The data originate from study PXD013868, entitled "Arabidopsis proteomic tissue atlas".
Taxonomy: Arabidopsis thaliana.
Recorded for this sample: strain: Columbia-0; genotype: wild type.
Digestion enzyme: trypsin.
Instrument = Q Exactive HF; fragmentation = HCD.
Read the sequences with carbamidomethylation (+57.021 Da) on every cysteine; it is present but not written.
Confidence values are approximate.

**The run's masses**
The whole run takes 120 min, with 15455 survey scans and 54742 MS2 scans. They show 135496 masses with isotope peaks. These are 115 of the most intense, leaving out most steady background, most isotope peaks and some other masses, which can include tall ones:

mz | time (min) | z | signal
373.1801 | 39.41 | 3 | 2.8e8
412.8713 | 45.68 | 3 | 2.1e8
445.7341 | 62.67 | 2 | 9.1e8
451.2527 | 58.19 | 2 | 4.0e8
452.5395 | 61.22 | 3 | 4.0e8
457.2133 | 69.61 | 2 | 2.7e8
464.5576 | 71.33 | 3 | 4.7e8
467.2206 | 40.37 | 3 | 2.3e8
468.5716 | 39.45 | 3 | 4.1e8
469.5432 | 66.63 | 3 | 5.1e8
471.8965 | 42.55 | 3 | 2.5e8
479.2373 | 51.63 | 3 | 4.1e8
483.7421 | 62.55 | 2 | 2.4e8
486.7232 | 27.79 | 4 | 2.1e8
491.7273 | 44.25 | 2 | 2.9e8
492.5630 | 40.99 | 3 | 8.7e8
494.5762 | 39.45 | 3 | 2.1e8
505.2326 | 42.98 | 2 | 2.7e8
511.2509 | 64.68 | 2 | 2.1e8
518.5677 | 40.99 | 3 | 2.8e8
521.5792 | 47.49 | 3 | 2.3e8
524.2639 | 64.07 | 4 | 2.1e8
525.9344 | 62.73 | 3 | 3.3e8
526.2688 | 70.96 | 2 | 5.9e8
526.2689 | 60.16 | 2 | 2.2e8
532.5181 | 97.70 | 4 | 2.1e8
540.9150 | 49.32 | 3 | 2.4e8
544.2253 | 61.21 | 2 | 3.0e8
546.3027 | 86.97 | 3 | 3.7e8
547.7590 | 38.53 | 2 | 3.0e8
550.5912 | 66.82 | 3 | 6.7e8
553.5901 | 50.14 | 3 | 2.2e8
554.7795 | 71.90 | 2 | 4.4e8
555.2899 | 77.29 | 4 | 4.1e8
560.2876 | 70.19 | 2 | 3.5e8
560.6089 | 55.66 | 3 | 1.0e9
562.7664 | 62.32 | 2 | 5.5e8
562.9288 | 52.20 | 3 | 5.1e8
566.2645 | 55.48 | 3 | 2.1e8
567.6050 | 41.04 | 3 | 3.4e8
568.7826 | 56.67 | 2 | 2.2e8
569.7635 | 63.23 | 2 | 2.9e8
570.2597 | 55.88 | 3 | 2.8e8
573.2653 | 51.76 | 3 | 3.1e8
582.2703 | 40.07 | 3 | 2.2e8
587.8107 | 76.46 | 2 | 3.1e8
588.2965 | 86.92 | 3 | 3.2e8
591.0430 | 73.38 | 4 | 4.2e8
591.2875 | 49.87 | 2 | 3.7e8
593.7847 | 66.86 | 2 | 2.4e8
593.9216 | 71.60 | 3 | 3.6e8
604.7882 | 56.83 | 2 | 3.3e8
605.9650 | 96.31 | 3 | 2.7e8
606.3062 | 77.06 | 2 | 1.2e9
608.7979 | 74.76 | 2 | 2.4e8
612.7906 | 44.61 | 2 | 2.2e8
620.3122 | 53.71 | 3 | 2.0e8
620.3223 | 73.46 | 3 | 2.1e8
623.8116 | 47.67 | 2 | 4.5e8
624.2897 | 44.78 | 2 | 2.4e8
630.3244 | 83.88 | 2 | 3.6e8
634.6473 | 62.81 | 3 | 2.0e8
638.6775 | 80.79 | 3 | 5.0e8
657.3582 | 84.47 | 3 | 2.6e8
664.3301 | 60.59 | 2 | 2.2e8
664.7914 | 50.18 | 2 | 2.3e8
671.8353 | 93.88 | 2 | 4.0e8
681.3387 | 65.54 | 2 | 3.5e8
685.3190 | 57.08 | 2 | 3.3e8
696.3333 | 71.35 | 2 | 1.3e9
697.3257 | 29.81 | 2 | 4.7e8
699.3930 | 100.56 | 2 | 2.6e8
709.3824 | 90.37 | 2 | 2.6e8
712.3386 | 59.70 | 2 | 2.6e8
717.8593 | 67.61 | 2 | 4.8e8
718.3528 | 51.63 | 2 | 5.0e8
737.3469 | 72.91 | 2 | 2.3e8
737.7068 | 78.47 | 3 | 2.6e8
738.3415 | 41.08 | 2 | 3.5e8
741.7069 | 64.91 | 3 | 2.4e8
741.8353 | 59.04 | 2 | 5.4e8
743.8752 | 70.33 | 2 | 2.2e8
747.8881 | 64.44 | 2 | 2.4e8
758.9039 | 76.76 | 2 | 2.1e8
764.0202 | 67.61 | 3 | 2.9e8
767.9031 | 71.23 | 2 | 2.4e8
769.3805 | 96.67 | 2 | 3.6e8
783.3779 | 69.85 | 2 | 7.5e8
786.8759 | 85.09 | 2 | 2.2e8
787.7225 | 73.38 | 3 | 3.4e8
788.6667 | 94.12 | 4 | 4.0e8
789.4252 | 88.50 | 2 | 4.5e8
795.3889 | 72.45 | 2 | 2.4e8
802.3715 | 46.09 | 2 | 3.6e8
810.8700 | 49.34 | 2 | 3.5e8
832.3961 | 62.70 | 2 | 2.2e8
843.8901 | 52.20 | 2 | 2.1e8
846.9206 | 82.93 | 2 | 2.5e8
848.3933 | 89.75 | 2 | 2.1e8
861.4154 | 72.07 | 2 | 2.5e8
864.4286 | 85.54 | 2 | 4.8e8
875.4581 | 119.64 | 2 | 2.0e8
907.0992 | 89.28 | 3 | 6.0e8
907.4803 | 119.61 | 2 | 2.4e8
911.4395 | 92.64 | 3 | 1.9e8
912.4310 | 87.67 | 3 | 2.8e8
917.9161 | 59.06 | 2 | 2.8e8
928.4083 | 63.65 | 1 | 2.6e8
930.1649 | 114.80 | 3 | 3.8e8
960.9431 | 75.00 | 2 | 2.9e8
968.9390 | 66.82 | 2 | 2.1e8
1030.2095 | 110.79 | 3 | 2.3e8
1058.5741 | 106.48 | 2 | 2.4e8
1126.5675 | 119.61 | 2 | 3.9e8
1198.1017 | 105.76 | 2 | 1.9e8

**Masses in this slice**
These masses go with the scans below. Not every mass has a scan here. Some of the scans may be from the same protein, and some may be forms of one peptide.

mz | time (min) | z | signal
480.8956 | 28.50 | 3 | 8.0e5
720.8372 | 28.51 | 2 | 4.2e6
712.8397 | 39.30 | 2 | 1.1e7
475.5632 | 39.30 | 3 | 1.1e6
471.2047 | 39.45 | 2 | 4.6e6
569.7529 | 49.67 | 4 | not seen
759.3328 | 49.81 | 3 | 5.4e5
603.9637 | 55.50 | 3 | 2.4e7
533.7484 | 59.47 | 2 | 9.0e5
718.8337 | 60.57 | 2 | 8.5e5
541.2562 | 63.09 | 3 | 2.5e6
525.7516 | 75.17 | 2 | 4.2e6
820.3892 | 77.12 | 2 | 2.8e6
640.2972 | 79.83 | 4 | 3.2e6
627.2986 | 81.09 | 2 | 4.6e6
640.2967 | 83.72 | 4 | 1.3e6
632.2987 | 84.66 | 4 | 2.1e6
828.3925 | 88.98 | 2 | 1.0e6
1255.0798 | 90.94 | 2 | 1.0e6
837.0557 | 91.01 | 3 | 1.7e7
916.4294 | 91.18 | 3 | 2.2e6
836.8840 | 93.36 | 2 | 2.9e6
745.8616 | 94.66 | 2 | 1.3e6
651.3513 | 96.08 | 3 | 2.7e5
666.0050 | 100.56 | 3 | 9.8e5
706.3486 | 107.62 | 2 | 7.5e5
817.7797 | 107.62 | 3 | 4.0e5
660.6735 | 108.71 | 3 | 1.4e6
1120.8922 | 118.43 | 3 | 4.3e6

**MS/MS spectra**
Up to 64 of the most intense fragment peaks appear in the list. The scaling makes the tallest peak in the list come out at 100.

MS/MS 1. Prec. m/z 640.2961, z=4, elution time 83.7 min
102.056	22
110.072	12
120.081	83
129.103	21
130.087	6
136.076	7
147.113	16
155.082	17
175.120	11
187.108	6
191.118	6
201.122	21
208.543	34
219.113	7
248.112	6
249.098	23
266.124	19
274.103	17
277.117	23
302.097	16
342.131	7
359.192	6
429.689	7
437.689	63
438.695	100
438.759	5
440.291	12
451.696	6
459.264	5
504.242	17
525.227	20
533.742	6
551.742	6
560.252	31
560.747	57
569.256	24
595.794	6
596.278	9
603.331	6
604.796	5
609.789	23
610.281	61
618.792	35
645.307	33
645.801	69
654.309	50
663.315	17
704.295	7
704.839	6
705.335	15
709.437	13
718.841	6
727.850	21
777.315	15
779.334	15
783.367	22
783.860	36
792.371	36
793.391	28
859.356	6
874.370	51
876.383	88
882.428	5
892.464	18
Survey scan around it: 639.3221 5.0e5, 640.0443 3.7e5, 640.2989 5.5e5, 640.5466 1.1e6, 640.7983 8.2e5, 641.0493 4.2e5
Ions assigned: y7++ (438.695), y7 (876.383), immonium F (120.081), b13-NH3++ (645.801), b12-NH3++ (610.281), b11-NH3++ (560.747), b13++ (654.309), b15-NH3++ (783.860), b15++ (792.371), b12++ (618.792), b13-H2O++ (645.307), b11-H2O++ (560.252), b11++ (569.256), b2-NH3 (249.098), b12-H2O++ (609.789), int. FE (277.117), immonium E (102.056), b15-H2O++ (783.367), y1-H2O (129.103), b14++ (727.850), b10-NH3++ (525.227), b2 (266.124), int. PG (155.082), y4 (504.242), y1 (147.113), y6 (779.334), immonium H (110.072), y7-H2O++ (429.689), int. FA (219.113), y5-H2O (704.295), int. FA-CO (191.118), b14-H2O++ (718.841), b10++ (533.742), b2-H2O (248.112), y1-NH3 (130.087), y7-NH3 (859.356), b9-NH3++ (451.696)
Likeliest peptide: QHTGGEATHFAVAFEVPGW[+31.9898]NNEK (fairly confident)
From: Probable mitochondrial-processing peptidase subunit alpha-1, mitochondrial (MPPalpha1, Q9ZU25)

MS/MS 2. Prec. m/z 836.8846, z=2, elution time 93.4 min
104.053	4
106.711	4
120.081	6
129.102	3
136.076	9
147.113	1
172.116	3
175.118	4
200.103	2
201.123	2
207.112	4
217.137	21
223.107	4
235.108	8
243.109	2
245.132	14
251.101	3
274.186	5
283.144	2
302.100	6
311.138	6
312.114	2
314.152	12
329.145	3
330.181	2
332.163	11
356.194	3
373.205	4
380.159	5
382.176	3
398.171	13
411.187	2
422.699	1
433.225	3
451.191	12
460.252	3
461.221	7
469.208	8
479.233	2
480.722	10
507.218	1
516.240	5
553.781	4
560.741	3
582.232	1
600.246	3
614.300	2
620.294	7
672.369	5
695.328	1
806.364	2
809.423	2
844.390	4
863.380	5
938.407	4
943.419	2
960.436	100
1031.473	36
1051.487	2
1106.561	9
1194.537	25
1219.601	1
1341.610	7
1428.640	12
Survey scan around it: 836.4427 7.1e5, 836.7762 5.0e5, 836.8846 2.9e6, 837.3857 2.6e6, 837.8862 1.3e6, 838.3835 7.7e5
Ions assigned: y8 (960.436), y9 (1031.473), y10 (1194.537), a2 (217.137), b2 (245.132), int. SFY (398.171), y12 (1428.640), b3-H2O (314.152), b3 (332.163), y8++ (480.722), immonium Y (136.076), int. SF (235.108), int. SFYA (469.208), y11 (1341.610), b4-H2O (461.221), immonium F (120.081), int. FY (311.138), y7 (863.380), y2 (274.186), int. SFY-H2O (380.159), y9++ (516.240), y1 (175.118), immonium M (104.053), int. SF-CO (207.112), y4 (460.252), int. FYA (382.176), b4 (479.233), int. FY-CO (283.144), y8-NH3 (943.419), int. LS (201.123), y6 (806.364), b6-H2O (695.328)
Likeliest peptide: MLSFYAPGWCGEVR (confident)
From: DNA repair RAD52-like protein 2, chloroplastic (RAD52-2, Q9FIJ4)

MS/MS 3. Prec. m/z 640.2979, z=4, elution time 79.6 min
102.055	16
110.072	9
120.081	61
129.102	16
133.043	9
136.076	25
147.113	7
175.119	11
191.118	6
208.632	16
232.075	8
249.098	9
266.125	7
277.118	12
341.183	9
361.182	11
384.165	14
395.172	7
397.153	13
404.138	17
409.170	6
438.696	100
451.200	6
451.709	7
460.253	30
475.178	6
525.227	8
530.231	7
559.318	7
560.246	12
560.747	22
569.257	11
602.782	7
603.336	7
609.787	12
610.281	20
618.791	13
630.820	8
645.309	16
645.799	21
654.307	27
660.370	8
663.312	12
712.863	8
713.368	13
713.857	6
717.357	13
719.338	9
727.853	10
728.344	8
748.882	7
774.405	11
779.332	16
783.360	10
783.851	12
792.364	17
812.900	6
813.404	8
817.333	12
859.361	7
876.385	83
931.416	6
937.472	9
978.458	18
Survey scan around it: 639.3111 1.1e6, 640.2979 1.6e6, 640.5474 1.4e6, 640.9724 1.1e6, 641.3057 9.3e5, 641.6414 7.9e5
Ions assigned: y7++ (438.696), y7 (876.385), immonium F (120.081), b13++ (654.307), b11-NH3++ (560.747), b13-NH3++ (645.799), b12-NH3++ (610.281), b15++ (792.364), y1-H2O (129.102), b13-H2O++ (645.309), y6 (779.332), immonium E (102.055), b12++ (618.791), b12-H2O++ (609.787), int. FE (277.118), b15-NH3++ (783.851), b11++ (569.257), b15-H2O++ (783.360), b2-NH3 (249.098), immonium H (110.072), b14-NH3++ (719.338), b10-NH3++ (525.227), y1 (147.113), y7-NH3 (859.361), b2 (266.125), b9-H2O++ (451.200)
Likeliest peptide: QHTGGEATHFAVAFEVPGW[+31.9898]NNEK (doubtful)
From: Probable mitochondrial-processing peptidase subunit alpha-1, mitochondrial (MPPalpha1, Q9ZU25), if the peptide is right

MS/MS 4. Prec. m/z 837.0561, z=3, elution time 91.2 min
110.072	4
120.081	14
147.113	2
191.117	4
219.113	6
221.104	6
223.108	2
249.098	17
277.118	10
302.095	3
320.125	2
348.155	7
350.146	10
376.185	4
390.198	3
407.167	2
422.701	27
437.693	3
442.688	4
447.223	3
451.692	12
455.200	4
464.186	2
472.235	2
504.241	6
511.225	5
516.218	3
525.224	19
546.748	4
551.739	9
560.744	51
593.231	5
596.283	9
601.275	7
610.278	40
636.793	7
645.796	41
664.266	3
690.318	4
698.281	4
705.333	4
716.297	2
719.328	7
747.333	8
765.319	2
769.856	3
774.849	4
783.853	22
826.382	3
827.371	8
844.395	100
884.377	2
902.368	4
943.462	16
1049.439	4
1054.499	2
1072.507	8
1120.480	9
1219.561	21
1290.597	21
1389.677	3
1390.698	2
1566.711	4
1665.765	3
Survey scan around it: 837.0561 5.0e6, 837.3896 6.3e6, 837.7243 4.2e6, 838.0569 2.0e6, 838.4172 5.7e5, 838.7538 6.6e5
Ions assigned: y7 (844.395), b11++ (560.744), b13++ (645.796), b12++ (610.278), y7++ (422.701), b15++ (783.853), b13 (1290.597), b10++ (525.224), b2 (249.098), y8 (943.462), immonium F (120.081), b9++ (451.692), b3 (350.146), int. FE (277.118), b11-H2O++ (551.739), b11 (1120.480), y9 (1072.507), y7-NH3 (827.371), b12-H2O++ (601.275), int. AFE (348.155), b14++ (719.328), b13-H2O++ (636.793), int. FA (219.113), y4 (504.241), a2 (221.104), b6 (593.231), b15-H2O++ (774.849), int. FEV (376.185), b9-H2O++ (442.688), y5 (690.318), b15 (1566.711), b10 (1049.439), int. FA-CO (191.117), b9 (902.368), immonium H (110.072), int. PGWN (455.200), b16 (1665.765), y7-H2O (826.382), b10-H2O++ (516.218), int. VAFE (447.223), y12 (1389.677), y3 (390.198), b7 (664.266), y9-H2O (1054.499), b4 (407.167), b5 (464.186), y8++ (472.235), y1 (147.113), b8 (765.319)
Likeliest peptide: [-17.0265]-QHTGGEATHFAVAFEVPGWNNEK (confident)
From: Probable mitochondrial-processing peptidase subunit alpha-1, mitochondrial (MPPalpha1, Q9ZU25)

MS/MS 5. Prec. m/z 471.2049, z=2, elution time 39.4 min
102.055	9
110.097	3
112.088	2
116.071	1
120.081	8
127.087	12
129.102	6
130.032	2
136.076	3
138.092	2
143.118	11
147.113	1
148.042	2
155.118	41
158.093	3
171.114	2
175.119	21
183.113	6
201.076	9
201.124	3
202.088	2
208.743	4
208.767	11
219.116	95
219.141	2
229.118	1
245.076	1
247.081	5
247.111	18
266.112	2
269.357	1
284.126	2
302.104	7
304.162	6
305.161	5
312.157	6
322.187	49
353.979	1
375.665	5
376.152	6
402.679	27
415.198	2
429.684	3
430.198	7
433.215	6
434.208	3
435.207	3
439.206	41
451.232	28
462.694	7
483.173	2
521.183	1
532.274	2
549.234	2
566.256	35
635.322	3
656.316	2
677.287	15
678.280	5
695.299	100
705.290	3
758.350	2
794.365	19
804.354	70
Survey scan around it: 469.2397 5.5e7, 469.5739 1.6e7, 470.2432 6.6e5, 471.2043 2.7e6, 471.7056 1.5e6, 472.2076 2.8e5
Ions assigned: y5 (695.299), a2 (219.116), y2 (322.187), precursor-CH4SO++ (439.206), y4 (566.256), y3 (451.232), y1 (175.119), y6 (794.365), b2 (247.111), y5-H2O (677.287), immonium E (102.055), immonium F (120.081), precursor-NH3++ (462.694), b3-CH4SO (312.157), y3-H2O (433.215), b3 (376.152), b2-CH4SO (183.113), y2-NH3 (305.161), y1-NH3 (158.093), int. VE-CO (201.124), y3-NH3 (434.208), immonium R-NH3 (112.088), y4-NH3 (549.234), int. ED (245.076), int. VE (229.118)
Likeliest peptide: M[+15.9949]VEDEFR (confident)
From: NEDD8-activating enzyme E1 regulatory subunit AXR1 (AXR1, P42744)

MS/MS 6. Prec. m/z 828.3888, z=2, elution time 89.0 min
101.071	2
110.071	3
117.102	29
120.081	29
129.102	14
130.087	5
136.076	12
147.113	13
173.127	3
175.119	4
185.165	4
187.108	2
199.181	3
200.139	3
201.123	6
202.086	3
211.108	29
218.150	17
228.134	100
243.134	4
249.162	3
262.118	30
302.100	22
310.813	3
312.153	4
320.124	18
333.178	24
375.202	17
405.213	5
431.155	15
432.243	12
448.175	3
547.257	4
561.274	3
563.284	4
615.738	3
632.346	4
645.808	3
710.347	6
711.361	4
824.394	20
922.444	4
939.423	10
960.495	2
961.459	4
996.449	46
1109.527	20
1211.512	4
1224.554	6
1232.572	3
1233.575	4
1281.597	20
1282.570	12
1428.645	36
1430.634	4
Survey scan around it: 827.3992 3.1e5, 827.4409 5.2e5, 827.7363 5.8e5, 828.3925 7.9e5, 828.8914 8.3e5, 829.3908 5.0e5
Ions assigned: b2 (228.134), y9 (996.449), y13 (1428.645), int. NF (262.118), b2-NH3 (211.108), immonium F (120.081), y3 (333.178), y10 (1109.527), y7 (824.394), int. FGD (320.124), y2 (218.150), b3 (375.202), y1-H2O (129.102), y1 (147.113), y4 (432.243), y8 (939.423), y2-NH3 (201.123), y6 (710.347), y1-NH3 (130.087), y5 (563.284), b5 (547.257), a2 (200.139), immonium Q (101.071)
Likeliest peptide: VQFGDLGN[+0.9840]NFMVDAK (fairly confident)
From: NEDD8-activating enzyme E1 regulatory subunit AXR1 (AXR1, P42744)

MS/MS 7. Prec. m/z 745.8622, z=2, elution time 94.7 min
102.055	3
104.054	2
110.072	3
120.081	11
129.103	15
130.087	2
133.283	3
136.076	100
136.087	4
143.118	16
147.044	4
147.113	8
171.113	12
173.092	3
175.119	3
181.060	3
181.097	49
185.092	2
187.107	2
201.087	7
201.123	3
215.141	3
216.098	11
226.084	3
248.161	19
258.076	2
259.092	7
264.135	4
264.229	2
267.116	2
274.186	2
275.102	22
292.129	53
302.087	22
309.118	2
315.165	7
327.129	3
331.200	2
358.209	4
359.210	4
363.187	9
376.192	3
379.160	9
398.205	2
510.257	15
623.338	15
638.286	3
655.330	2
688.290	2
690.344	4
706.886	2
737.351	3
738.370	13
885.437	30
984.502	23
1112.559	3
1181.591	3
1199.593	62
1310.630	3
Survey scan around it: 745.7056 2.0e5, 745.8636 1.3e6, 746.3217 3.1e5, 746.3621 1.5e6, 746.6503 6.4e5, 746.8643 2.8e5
Ions assigned: immonium Y (136.076), y10 (1199.593), b2 (292.129), y7 (885.437), y8 (984.502), b2-NH3 (275.102), y2 (248.161), y5 (623.338), y1-H2O (129.103), y4 (510.257), y6 (738.370), int. QS (216.098), immonium F (120.081), y3 (363.187), b3 (379.160), y1 (147.113), int. SQV (315.165), a2 (264.135), y9 (1112.559), y11-NH3 (1310.630), y10-H2O (1181.591), precursor-NH3++ (737.351), y11-H2O++ (655.330), y1-NH3 (130.087)
Likeliest peptide: YQSQVFDLFDTK (confident)
From: a variant or close relative of Calcineurin B-like protein 3 (CBL3, Q8LEM7)

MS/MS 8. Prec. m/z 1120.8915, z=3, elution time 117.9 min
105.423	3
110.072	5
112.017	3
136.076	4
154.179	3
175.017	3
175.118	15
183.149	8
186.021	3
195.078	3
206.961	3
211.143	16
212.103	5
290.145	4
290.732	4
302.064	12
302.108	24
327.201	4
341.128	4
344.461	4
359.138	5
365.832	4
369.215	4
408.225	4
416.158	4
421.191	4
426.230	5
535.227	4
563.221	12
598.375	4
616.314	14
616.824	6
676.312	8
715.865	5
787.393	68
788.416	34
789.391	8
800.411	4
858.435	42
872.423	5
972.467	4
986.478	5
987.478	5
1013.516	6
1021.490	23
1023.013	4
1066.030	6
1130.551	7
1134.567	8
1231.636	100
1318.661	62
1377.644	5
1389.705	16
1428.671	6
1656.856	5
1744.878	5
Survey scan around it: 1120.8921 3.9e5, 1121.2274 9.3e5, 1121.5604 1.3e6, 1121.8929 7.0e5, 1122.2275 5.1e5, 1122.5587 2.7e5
Ions assigned: y11 (1231.636), y7 (787.393), y12 (1318.661), y8 (858.435), y9 (1021.490), y13 (1389.705), int. PL (211.143), y1 (175.118), y11++ (616.314), b5 (563.221), int. PL-CO (183.149), b7 (789.391), b6 (676.312), y10 (1134.567), b2 (212.103), y16 (1656.856), b17-H2O++ (872.423), b19++ (986.478), b3 (359.138), immonium H (110.072), b3-H2O (341.128), int. PLAS (369.215), immonium Y (136.076), b4 (416.158), y2 (290.145), y15++ (800.411), b9-NH3 (972.467), b2-NH3 (195.078)
Likeliest peptide: NPM[+15.9949]GFLLEAIHSAGYSGPLASPLYAPESALDR (confident)
From: Probable mitochondrial-processing peptidase subunit alpha-1, mitochondrial (MPPalpha1, Q9ZU25)

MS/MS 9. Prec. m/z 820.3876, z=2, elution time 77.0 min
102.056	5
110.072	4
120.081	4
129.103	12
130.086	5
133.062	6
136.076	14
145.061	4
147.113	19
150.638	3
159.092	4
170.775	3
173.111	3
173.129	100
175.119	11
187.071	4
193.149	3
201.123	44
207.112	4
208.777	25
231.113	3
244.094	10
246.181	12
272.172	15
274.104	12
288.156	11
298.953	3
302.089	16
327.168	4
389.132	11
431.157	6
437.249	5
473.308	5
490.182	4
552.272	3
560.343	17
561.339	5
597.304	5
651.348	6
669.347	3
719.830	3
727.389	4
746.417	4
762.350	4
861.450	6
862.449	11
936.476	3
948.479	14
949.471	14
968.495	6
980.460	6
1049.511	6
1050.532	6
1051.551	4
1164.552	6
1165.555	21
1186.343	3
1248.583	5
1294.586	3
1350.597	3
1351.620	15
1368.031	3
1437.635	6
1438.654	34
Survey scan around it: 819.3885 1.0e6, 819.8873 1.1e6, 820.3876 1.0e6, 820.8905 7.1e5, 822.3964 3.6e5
Ions assigned: a2 (173.129), b2 (201.123), y10 isotope (1165.555), y1 (147.113), y5 (560.343), y8 (948.479), y1-H2O (129.103), int. SGE (274.104), y2 (246.181), int. SGED (389.132), y7 isotope (862.449), b3 (288.156), y7 (861.450), y10 (1164.552), y13 (1437.635), immonium E (102.056), y4 (473.308), y1-NH3 (130.086), y6 (746.417), int. SG (145.061), b4-H2O (327.168), immonium W (159.092), int. GE (187.071)
Likeliest peptide: SISGEDTSDWSNLVK picked at isotope +2 (confident)
From: bZIP transcription factor 30 (BZIP30, Q9SIG8)

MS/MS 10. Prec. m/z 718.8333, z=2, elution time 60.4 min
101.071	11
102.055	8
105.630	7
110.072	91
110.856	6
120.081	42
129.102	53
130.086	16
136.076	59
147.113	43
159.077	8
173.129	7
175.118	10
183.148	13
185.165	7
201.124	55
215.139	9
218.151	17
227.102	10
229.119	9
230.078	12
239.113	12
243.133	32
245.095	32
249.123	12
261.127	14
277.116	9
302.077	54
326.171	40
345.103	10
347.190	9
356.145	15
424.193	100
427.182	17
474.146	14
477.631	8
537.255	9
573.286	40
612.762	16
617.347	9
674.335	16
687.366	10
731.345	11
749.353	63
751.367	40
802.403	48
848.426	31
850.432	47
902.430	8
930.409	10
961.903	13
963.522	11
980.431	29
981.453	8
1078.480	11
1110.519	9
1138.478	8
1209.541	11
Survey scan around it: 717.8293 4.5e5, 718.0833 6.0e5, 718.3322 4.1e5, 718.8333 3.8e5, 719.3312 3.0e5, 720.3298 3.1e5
Ions assigned: y1-H2O (129.102), y8 (850.432), y1 (147.113), y7 (751.367), y1-NH3 (130.086), b4 (474.146), b2 (230.078), y9 (963.522), y7-CH4SO (687.366), b3 (345.103), immonium E (102.055)
Likeliest peptide: DNDEIVLM[+15.9949]DATGK (fairly confident)
From: Protein LURP-one-related 12 (At3g15810, Q9LVZ8)

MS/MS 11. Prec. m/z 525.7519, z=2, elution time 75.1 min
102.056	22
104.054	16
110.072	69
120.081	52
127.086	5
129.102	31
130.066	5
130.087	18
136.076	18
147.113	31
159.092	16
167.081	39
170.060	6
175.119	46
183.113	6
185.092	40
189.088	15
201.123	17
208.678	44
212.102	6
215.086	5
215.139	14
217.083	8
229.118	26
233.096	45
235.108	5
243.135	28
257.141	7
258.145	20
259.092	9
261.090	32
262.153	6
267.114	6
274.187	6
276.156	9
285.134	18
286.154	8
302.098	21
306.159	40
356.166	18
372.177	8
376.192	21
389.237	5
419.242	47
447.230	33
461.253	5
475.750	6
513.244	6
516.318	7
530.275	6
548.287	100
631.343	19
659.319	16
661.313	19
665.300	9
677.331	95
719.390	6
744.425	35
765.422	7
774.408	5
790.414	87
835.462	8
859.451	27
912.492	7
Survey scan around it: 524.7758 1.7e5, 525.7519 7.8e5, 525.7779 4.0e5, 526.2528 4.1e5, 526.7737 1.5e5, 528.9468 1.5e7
Ions assigned: y4 (548.287), y5 (677.331), y6 (790.414), y3 (419.242), y1 (175.119), a2 (233.096), y2 (306.159), b2 (261.090), int. LE (243.135), a1 (102.056), b3-H2O (356.166), y5-H2O (659.319), immonium M (104.054), int. LE-CO (215.139), int. EE (259.092), int. LEE (372.177), y4-H2O (530.275)
Likeliest peptide: EMLEEIMR (confident)
From: Probable ATP-dependent DNA helicase CHR12 (CHR12, F4J9M5)

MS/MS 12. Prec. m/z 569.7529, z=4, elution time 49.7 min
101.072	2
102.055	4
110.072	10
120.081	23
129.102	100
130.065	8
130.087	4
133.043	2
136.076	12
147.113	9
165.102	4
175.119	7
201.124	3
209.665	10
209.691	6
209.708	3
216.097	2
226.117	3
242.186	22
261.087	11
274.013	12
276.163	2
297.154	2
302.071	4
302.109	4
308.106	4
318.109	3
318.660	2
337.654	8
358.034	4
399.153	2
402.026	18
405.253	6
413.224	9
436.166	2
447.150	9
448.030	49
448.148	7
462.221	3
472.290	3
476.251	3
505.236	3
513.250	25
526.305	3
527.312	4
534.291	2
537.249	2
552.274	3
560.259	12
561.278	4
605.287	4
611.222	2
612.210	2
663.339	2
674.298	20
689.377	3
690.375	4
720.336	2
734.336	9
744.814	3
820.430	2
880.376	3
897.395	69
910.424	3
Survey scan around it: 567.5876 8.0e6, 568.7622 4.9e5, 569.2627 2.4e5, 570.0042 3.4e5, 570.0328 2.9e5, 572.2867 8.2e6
Ions assigned: y1-H2O (129.102), immonium F (120.081), y6 (674.298), immonium H (110.072), y1 (147.113), y6++ (337.654), b2 (308.106), y1-NH3 (130.087), immonium E (102.055), y4 (462.221), b12++ (744.814), immonium Q (101.072), immonium C(cam) (133.043), b3 (436.166)
Likeliest peptide: FCQWCGGPTKHEIPDGEEK picked at isotope +1 (fairly confident)
From: Nudix hydrolase 23, chloroplastic (NUDT23, P93740)

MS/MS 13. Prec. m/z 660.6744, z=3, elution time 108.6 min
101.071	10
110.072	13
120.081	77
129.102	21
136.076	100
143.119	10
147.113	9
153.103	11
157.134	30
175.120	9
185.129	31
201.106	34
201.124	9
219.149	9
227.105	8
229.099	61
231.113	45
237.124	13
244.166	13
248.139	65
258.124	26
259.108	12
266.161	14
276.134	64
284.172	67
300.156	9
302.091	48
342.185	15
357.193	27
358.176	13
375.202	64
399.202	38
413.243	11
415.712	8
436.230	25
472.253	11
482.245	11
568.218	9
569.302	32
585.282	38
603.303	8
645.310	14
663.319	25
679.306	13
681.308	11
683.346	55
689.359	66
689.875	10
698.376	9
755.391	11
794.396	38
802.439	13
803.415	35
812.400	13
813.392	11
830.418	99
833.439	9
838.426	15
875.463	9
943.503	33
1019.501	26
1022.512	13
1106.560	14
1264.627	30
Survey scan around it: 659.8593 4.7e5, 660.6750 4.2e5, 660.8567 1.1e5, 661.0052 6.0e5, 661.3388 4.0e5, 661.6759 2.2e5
Ions assigned: immonium Y (136.076), y7 (830.418), immonium F (120.081), y2 (284.172), y12++ (689.359), a2 (248.139), b2 (276.134), b3 (375.202), int. PM (229.099), y6 (683.346), y3 (399.202), b5-H2O (585.282), y14-H2O++ (794.396), y14++ (803.415), int. PM-CO (201.106), y8 (943.503), y5 (569.302), y11 (1264.627), b3-H2O (357.193), b2-H2O (258.124), b9-H2O (1019.501), int. PMLGTY (663.319), y1-H2O (129.102), int. PML (342.185), y2-H2O (266.161), y9 (1106.560), b3-NH3 (358.176), immonium H (110.072), y7-H2O (812.400), b2-NH3 (259.108), b4 (472.253), y7-NH3 (813.392), b7-H2O (755.391), a1 (101.071), y1 (147.113), b6-H2O (698.376), b5 (603.303), y7++ (415.712)
Likeliest peptide: QFVPMLGTYIFNGIDHK (confident)
From: NEDD8-activating enzyme E1 regulatory subunit AXR1 (AXR1, P42744)

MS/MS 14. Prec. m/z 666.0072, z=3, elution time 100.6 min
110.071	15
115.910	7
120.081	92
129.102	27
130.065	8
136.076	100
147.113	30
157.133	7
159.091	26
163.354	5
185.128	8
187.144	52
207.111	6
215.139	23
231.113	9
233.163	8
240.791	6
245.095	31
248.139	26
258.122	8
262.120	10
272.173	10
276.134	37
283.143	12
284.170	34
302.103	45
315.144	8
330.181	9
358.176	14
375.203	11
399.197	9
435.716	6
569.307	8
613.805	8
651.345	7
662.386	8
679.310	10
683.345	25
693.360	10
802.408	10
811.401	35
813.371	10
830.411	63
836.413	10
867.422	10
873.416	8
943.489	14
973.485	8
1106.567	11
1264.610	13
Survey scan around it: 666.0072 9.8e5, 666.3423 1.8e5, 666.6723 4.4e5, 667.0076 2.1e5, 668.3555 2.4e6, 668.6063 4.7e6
Compared with scan 13, the neutral mass is about 16.00 Da heavier. The peaks in common include scan 13's y2, y3, y5, y6, y7, y8, y9 and y11. Moved by the same mass, divided by the ion's charge: that scan's y14++ to 811.401.
Ions assigned: immonium Y (136.076), immonium F (120.081), y7 (830.411), b2 (276.134), y14++ (811.401), y2 (284.170), int. PM[+15.9949] (245.095), y1 (147.113), y1-H2O (129.102), a2 (248.139), y6 (683.345), immonium H (110.071), y8 (943.489), b3-NH3 (358.176), y11 (1264.610), y9 (1106.567), b3 (375.203), int. FN (262.120), y14-H2O++ (802.408), int. PM[+15.9949]LGTY (679.310), y3 (399.197), b2-H2O (258.122), y5 (569.307), b8-NH3 (873.416)
Likeliest peptide: QFVPM[+15.9949]LGTYIFNGIDHK (confident)
From: NEDD8-activating enzyme E1 regulatory subunit AXR1 (AXR1, P42744)

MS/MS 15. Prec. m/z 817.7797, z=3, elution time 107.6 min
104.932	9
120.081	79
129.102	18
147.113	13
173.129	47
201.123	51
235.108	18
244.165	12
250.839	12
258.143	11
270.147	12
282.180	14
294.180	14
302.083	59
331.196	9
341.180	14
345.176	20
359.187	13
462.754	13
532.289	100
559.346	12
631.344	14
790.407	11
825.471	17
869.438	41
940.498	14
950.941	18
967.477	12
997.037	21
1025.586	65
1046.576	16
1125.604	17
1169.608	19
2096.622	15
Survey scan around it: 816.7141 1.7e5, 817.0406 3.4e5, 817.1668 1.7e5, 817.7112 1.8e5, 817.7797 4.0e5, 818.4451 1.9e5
Ions assigned: immonium F (120.081), b2 (201.123), a2 (173.129), y17++ (997.037), int. SSAV (345.176), y1-H2O (129.102), y20++ (1125.604), y14++ (825.471), y18++ (1046.576), b4-H2O (341.180), y16++ (940.498), y2 (294.180), y1 (147.113), b4 (359.187), b3-H2O (270.147), int. SAV (258.143), a4 (331.196)
Likeliest peptide: ISSAVIDDGLINKEEFQLALFK picked at isotope +1 (fairly confident)
From: Calcineurin B-like protein 3 (CBL3, Q8LEM7) (or a close relative)

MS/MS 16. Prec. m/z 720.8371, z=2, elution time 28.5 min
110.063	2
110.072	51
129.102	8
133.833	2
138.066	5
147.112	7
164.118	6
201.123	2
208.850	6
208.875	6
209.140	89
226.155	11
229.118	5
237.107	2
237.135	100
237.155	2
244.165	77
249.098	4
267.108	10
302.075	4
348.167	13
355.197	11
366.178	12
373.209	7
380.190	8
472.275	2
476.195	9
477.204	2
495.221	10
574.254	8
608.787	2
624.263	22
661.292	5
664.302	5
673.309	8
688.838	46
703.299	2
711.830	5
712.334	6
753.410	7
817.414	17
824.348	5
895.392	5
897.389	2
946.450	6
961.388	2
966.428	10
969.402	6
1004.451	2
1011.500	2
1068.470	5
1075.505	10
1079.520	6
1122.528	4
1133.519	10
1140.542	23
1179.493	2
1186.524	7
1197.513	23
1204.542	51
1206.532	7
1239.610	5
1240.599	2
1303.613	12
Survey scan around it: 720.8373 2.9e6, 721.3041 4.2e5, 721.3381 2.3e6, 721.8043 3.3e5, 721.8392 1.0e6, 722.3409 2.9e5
Ions assigned: b2 (237.135), a2 (209.140), y2 (244.165), y10 (1204.542), immonium H (110.072), precursor-CH4SO++ (688.838), b10 (1197.513), y10-CH4SO (1140.542), b5 (624.263), y7 (817.414), b3-H2O (348.167), y11 (1303.613), b3 (366.178), y2-H2O (226.155), y3-H2O (355.197), b4 (495.221), b10-CH4SO (1133.519), y9 (1075.505), b8-H2O++ (476.195), y1-H2O (129.102), int. PTM[+15.9949]VE (574.254), y3 (373.209), y7-CH4SO (753.410), y10-H2O (1186.524), y1 (147.112), precursor-H2O++ isotope (712.334), b8 (969.402), y8 (946.450), b9 (1068.470), y11-CH4SO (1239.610), int. VE (229.118), precursor-H2O++ (711.830), y9-CH4SO (1011.500), int. VE-CO (201.123), int. TM[+15.9949]VE (477.204), b10-H2O (1179.493), y4 (472.275)
Likeliest peptide: HVEEEPTM[+15.9949]VEPK (confident)
From: NEDD8-activating enzyme E1 regulatory subunit AXR1 (AXR1, P42744)

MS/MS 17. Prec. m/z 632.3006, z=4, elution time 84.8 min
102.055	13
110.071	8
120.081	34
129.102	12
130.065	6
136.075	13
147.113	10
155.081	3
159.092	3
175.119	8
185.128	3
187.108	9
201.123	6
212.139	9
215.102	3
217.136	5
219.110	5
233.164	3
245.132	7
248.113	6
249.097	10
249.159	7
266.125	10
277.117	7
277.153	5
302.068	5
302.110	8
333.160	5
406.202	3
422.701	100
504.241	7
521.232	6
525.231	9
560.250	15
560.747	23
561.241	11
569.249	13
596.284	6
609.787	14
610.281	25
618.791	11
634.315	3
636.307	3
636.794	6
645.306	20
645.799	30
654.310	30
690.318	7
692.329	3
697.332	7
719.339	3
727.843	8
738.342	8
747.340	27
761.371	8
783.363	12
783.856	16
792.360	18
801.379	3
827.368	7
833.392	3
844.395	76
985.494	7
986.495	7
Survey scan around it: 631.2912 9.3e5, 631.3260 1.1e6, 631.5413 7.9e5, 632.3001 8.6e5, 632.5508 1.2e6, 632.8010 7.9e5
Relative to scan 4, this peptide measures about 17.03 Da heavier. Recurring here: scan 4's y1, y4, y5, y7 and y7++. Moved by the same mass, divided by the ion's charge: scan 4's b2 to 266.125, b12++ to 618.791, b13++ to 654.310, b14++ to 727.843, b15++ to 792.360.
Ions assigned: y7++ (422.701), y7 (844.395), immonium F (120.081), b13++ (654.310), y6 (747.340), b11-NH3++ (560.747), b13-H2O++ (645.306), b15++ (792.360), b15-NH3++ (783.856), b11-H2O++ (560.250), b12-H2O++ (609.787), int. PGWNN (569.249), immonium E (102.055), b15-H2O++ (783.363), y1-H2O (129.102), b12++ (618.791), b2-NH3 (249.097), b2 (266.125), y1 (147.113), b10-NH3++ (525.231), immonium H (110.071), b14++ (727.843), y4 (504.241), y5 (690.318), int. FE (277.117), y7-NH3 (827.368), b2-H2O (248.113), int. FA (219.110), int. PG (155.081), immonium W (159.092), b16-NH3++ (833.392)
Likeliest peptide: QHTGGEATHFAVAFEVPGWNNEK (confident)
From: Probable mitochondrial-processing peptidase subunit alpha-1, mitochondrial (MPPalpha1, Q9ZU25)

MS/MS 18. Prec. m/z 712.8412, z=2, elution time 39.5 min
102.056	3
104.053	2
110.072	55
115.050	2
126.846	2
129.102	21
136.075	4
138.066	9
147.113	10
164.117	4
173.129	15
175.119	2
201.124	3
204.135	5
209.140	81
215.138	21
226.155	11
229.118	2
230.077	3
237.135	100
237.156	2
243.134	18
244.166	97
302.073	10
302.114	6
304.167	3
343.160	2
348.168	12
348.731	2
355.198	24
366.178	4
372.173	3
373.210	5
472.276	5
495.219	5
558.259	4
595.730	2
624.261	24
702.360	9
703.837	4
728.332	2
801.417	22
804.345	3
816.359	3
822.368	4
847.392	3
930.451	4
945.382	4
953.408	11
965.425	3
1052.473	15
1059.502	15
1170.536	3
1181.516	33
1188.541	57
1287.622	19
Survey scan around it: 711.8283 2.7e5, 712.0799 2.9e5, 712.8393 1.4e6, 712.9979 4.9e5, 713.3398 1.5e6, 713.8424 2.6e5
Against scan 16, the neutral mass is about 15.99 Da lighter. The peaks in common include that scan's b2, b3, b4, b5, y1, y2, y3 and y4. Moved by the same mass: scan 16's b8 to 953.408, b9 to 1052.473, b10 to 1181.516, y7 to 801.417, y8 to 930.451.
Ions assigned: b2 (237.135), y2 (244.166), a2 (209.140), y10 (1188.541), immonium H (110.072), b10 (1181.516), y3-H2O (355.198), b5 (624.261), y7 (801.417), y1-H2O (129.102), y11 (1287.622), b9 (1052.473), y9 (1059.502), b3-H2O (348.168), b8 (953.408), y2-H2O (226.155), y1 (147.113), b4 (495.219), y3 (373.210), y4 (472.276), int. PTMVE (558.259), b3 (366.178), precursor-H2O++ (703.837), b7 (822.368), y8 (930.451), int. VE-CO (201.124), y10-H2O (1170.536), immonium E (102.056), b7-H2O (804.345), int. VE (229.118), immonium M (104.053)
Likeliest peptide: HVEEEPTMVEPK (confident)
From: NEDD8-activating enzyme E1 regulatory subunit AXR1 (AXR1, P42744)

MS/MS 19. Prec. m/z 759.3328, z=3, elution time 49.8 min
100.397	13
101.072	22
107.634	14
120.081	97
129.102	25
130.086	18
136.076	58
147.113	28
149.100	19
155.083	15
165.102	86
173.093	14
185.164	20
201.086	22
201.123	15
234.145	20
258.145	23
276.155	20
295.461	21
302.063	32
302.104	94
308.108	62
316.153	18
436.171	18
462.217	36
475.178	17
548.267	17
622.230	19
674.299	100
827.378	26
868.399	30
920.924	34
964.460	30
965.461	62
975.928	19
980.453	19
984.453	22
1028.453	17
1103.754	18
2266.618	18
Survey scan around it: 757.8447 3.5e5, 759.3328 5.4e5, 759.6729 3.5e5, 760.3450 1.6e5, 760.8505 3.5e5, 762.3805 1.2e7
Ions assigned: y6 (674.299), immonium F (120.081), b2 (308.108), y4 (462.217), y1 (147.113), y15++ (827.378), y1-H2O (129.102), y2-H2O (258.145), y17++ (984.453), immonium Q (101.072), y2 (276.155), y17-NH3++ (975.928), b3 (436.171), y1-NH3 (130.086), int. CQW (475.178)
Likeliest peptide: FCQWCGGPTKHEIPDGEEK picked at isotope +1 (fairly confident)
From: Nudix hydrolase 23, chloroplastic (NUDT23, P93740)

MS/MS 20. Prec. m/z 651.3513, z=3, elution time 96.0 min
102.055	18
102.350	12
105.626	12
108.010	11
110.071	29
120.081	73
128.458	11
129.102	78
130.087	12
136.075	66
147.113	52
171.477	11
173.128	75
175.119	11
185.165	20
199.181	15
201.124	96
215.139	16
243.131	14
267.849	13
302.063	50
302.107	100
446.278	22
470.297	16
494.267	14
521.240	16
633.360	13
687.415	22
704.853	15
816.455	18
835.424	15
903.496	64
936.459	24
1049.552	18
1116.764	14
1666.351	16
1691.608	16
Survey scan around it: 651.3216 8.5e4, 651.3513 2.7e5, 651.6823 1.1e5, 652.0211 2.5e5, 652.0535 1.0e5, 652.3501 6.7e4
Ions assigned: y1-H2O (129.102), immonium Y (136.075), y7 (903.496), y1 (147.113), b8 (936.459), y5 (687.415), y3 (446.278), b9 (1049.552), immonium E (102.055), y6 (816.455), b4 (470.297), b7 (835.424), b5 (633.360), y1-NH3 (130.087)
Likeliest peptide: KEIVYSDTLSELQWLK (confident)
From: Probable ATP-dependent DNA helicase CHR12 (CHR12, F4J9M5)

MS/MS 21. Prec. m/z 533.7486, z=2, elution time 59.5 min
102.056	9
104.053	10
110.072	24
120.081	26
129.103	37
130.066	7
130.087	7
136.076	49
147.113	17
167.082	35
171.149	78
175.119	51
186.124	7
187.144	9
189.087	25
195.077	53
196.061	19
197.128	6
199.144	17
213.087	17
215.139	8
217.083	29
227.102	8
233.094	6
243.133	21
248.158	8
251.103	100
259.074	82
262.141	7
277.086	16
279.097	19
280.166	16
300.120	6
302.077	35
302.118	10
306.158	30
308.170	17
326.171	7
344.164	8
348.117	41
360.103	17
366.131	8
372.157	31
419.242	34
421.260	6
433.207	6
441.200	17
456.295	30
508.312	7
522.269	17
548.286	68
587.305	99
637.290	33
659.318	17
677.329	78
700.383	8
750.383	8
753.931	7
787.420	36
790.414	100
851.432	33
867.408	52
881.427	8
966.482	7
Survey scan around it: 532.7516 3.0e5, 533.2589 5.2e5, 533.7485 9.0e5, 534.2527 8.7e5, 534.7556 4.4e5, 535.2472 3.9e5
Against scan 11, the neutral mass is about 15.99 Da heavier. Shared peaks include scan 11's y1, y2, y3, y4, y5 and y6. Moved by the same mass: that scan's b2 to 277.086.
Ions assigned: y6 (790.414), b2-H2O (259.074), y5 (677.329), y4 (548.286), y1 (175.119), y3 (419.242), b3-H2O (372.157), y2 (306.158), b2-CH4SO (213.087), y5-H2O (659.318), b2 (277.086), immonium M (104.053), a1 (102.056), b3-CH4SO (326.171)
Likeliest peptide: EM[+15.9949]LEEIMR (confident)
From: Probable ATP-dependent DNA helicase CHR12 (CHR12, F4J9M5)
Likely co-fragmented peptide: SETLDEAFR, charge 2, m/z 534.25; its peaks: b2 (217.083), y4 (522.269), y5 (637.290), y6 (750.383), y7 (851.432)

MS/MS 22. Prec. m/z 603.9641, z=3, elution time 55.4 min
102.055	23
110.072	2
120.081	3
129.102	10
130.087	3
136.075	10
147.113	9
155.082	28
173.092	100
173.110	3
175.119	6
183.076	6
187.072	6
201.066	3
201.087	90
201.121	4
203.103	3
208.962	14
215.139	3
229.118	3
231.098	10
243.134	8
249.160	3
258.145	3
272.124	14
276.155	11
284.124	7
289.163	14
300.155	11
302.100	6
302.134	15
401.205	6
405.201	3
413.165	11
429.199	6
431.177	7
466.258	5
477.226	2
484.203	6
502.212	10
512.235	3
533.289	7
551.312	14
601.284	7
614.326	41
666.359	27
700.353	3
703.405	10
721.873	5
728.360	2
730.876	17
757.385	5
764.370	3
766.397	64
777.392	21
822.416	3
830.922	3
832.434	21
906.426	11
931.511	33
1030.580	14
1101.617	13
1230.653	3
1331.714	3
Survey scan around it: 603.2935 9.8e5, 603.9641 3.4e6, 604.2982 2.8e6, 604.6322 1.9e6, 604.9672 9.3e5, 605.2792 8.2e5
Ions assigned: nothing assigned
Likeliest peptide: unassigned
Some peaks fit a peptide that may have been co-isolated: ADIEYPIDNR, charge 2, m/z 603.29; its peaks: y1 (175.119), b2 (187.072), y2 (289.163), b3 (300.155), b4 (429.199), y5 (614.326), y6 (777.392), y7 (906.426)

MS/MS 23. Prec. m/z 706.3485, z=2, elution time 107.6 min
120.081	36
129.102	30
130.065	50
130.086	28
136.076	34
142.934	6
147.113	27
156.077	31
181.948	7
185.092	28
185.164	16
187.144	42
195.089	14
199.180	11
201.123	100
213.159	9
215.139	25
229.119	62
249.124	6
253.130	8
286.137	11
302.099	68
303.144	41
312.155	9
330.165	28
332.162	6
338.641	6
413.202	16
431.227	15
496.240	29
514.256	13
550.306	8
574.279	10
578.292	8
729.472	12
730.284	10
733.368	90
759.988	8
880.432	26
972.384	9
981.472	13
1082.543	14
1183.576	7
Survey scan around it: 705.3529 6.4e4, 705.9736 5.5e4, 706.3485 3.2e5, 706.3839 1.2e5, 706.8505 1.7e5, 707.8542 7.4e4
Ions assigned: a2 (201.123), y6 (733.368), b2 (229.119), int. IT-CO (187.144), y2 (303.144), immonium F (120.081), y1 (156.077), b3 (330.165), int. PS (185.092), y7 (880.432), int. IT (215.139), b4-H2O (413.202), int. PSFV (431.227), y9 (1082.543), b5-H2O (514.256), y8 (981.472), b3-H2O (312.155), y10 (1183.576), int. TF (249.124), int. FPS (332.162)
Likeliest peptide: DITTTFPSFVFH (confident)
From: Calcineurin B-like protein 3 (CBL3, Q8LEM7) (or a close relative)

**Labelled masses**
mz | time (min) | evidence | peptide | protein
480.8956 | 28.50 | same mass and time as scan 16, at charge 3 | HVEEEPTM[+15.9949]VEPK | AXR1
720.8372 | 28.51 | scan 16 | HVEEEPTM[+15.9949]VEPK | AXR1
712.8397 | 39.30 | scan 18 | HVEEEPTMVEPK | AXR1
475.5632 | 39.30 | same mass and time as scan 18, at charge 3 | HVEEEPTMVEPK | AXR1
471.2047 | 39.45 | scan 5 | M[+15.9949]VEDEFR | AXR1
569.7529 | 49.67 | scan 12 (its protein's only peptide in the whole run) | FCQWCGGPTKHEIPDGEEK picked at isotope +1 | NUDT23 (rests on one peptide)
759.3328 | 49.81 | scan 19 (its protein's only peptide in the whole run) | FCQWCGGPTKHEIPDGEEK picked at isotope +1 | NUDT23 (rests on one peptide)
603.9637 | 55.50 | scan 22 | no label | -
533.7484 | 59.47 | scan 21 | EM[+15.9949]LEEIMR | CHR12
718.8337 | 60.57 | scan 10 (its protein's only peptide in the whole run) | DNDEIVLM[+15.9949]DATGK | At3g15810 (rests on one peptide)
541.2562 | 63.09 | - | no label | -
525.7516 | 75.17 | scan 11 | EMLEEIMR | CHR12
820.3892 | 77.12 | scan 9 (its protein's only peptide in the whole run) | SISGEDTSDWSNLVK picked at isotope +2 | BZIP30 (rests on one peptide)
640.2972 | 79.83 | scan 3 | QHTGGEATHFAVAFEVPGW[+31.9898]NNEK (only a guess) | MPPalpha1, if the peptide is right
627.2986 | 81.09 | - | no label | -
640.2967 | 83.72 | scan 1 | QHTGGEATHFAVAFEVPGW[+31.9898]NNEK | MPPalpha1
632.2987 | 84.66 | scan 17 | QHTGGEATHFAVAFEVPGWNNEK | MPPalpha1
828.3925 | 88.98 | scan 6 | VQFGDLGN[+0.9840]NFMVDAK | AXR1
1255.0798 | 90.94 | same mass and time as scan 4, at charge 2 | [-17.0265]-QHTGGEATHFAVAFEVPGWNNEK | MPPalpha1
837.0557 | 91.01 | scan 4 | [-17.0265]-QHTGGEATHFAVAFEVPGWNNEK | MPPalpha1
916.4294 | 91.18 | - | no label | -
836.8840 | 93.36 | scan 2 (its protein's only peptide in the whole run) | MLSFYAPGWCGEVR | RAD52-2 (rests on one peptide)
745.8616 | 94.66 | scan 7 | YQSQVFDLFDTK | a variant or close relative of CBL3
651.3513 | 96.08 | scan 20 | KEIVYSDTLSELQWLK | CHR12
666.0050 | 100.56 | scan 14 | QFVPM[+15.9949]LGTYIFNGIDHK | AXR1
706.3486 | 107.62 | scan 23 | DITTTFPSFVFH | CBL3 (or a close relative)
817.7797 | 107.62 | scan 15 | ISSAVIDDGLINKEEFQLALFK picked at isotope +1 | CBL3 (or a close relative)
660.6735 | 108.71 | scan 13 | QFVPMLGTYIFNGIDHK | AXR1
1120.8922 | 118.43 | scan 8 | NPM[+15.9949]GFLLEAIHSAGYSGPLASPLYAPESALDR | MPPalpha1

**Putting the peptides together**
- Scans 1, 4, 8 and 17: 2 peptides of Probable mitochondrial-processing peptidase subunit alpha-1, mitochondrial (MPPalpha1, Q9ZU25). These scans cover residues 208-239 and 301-323 of its 503 residues. Scan 3 may belong here too.
- Scans 5, 6, 13, 14, 16 and 18: 4 peptides of NEDD8-activating enzyme E1 regulatory subunit AXR1 (AXR1, P42744). These scans cover residues 10-21, 76-90, 402-408 and 518-534 of its 540 residues.
- Scans 7, 15 and 23: 3 peptides of Calcineurin B-like protein 3 (CBL3, Q8LEM7) or of its close relatives.
- Scans 11, 20 and 21: 2 peptides of Probable ATP-dependent DNA helicase CHR12 (CHR12, F4J9M5). These scans cover residues 878-885 and 969-984 of its 1102 residues.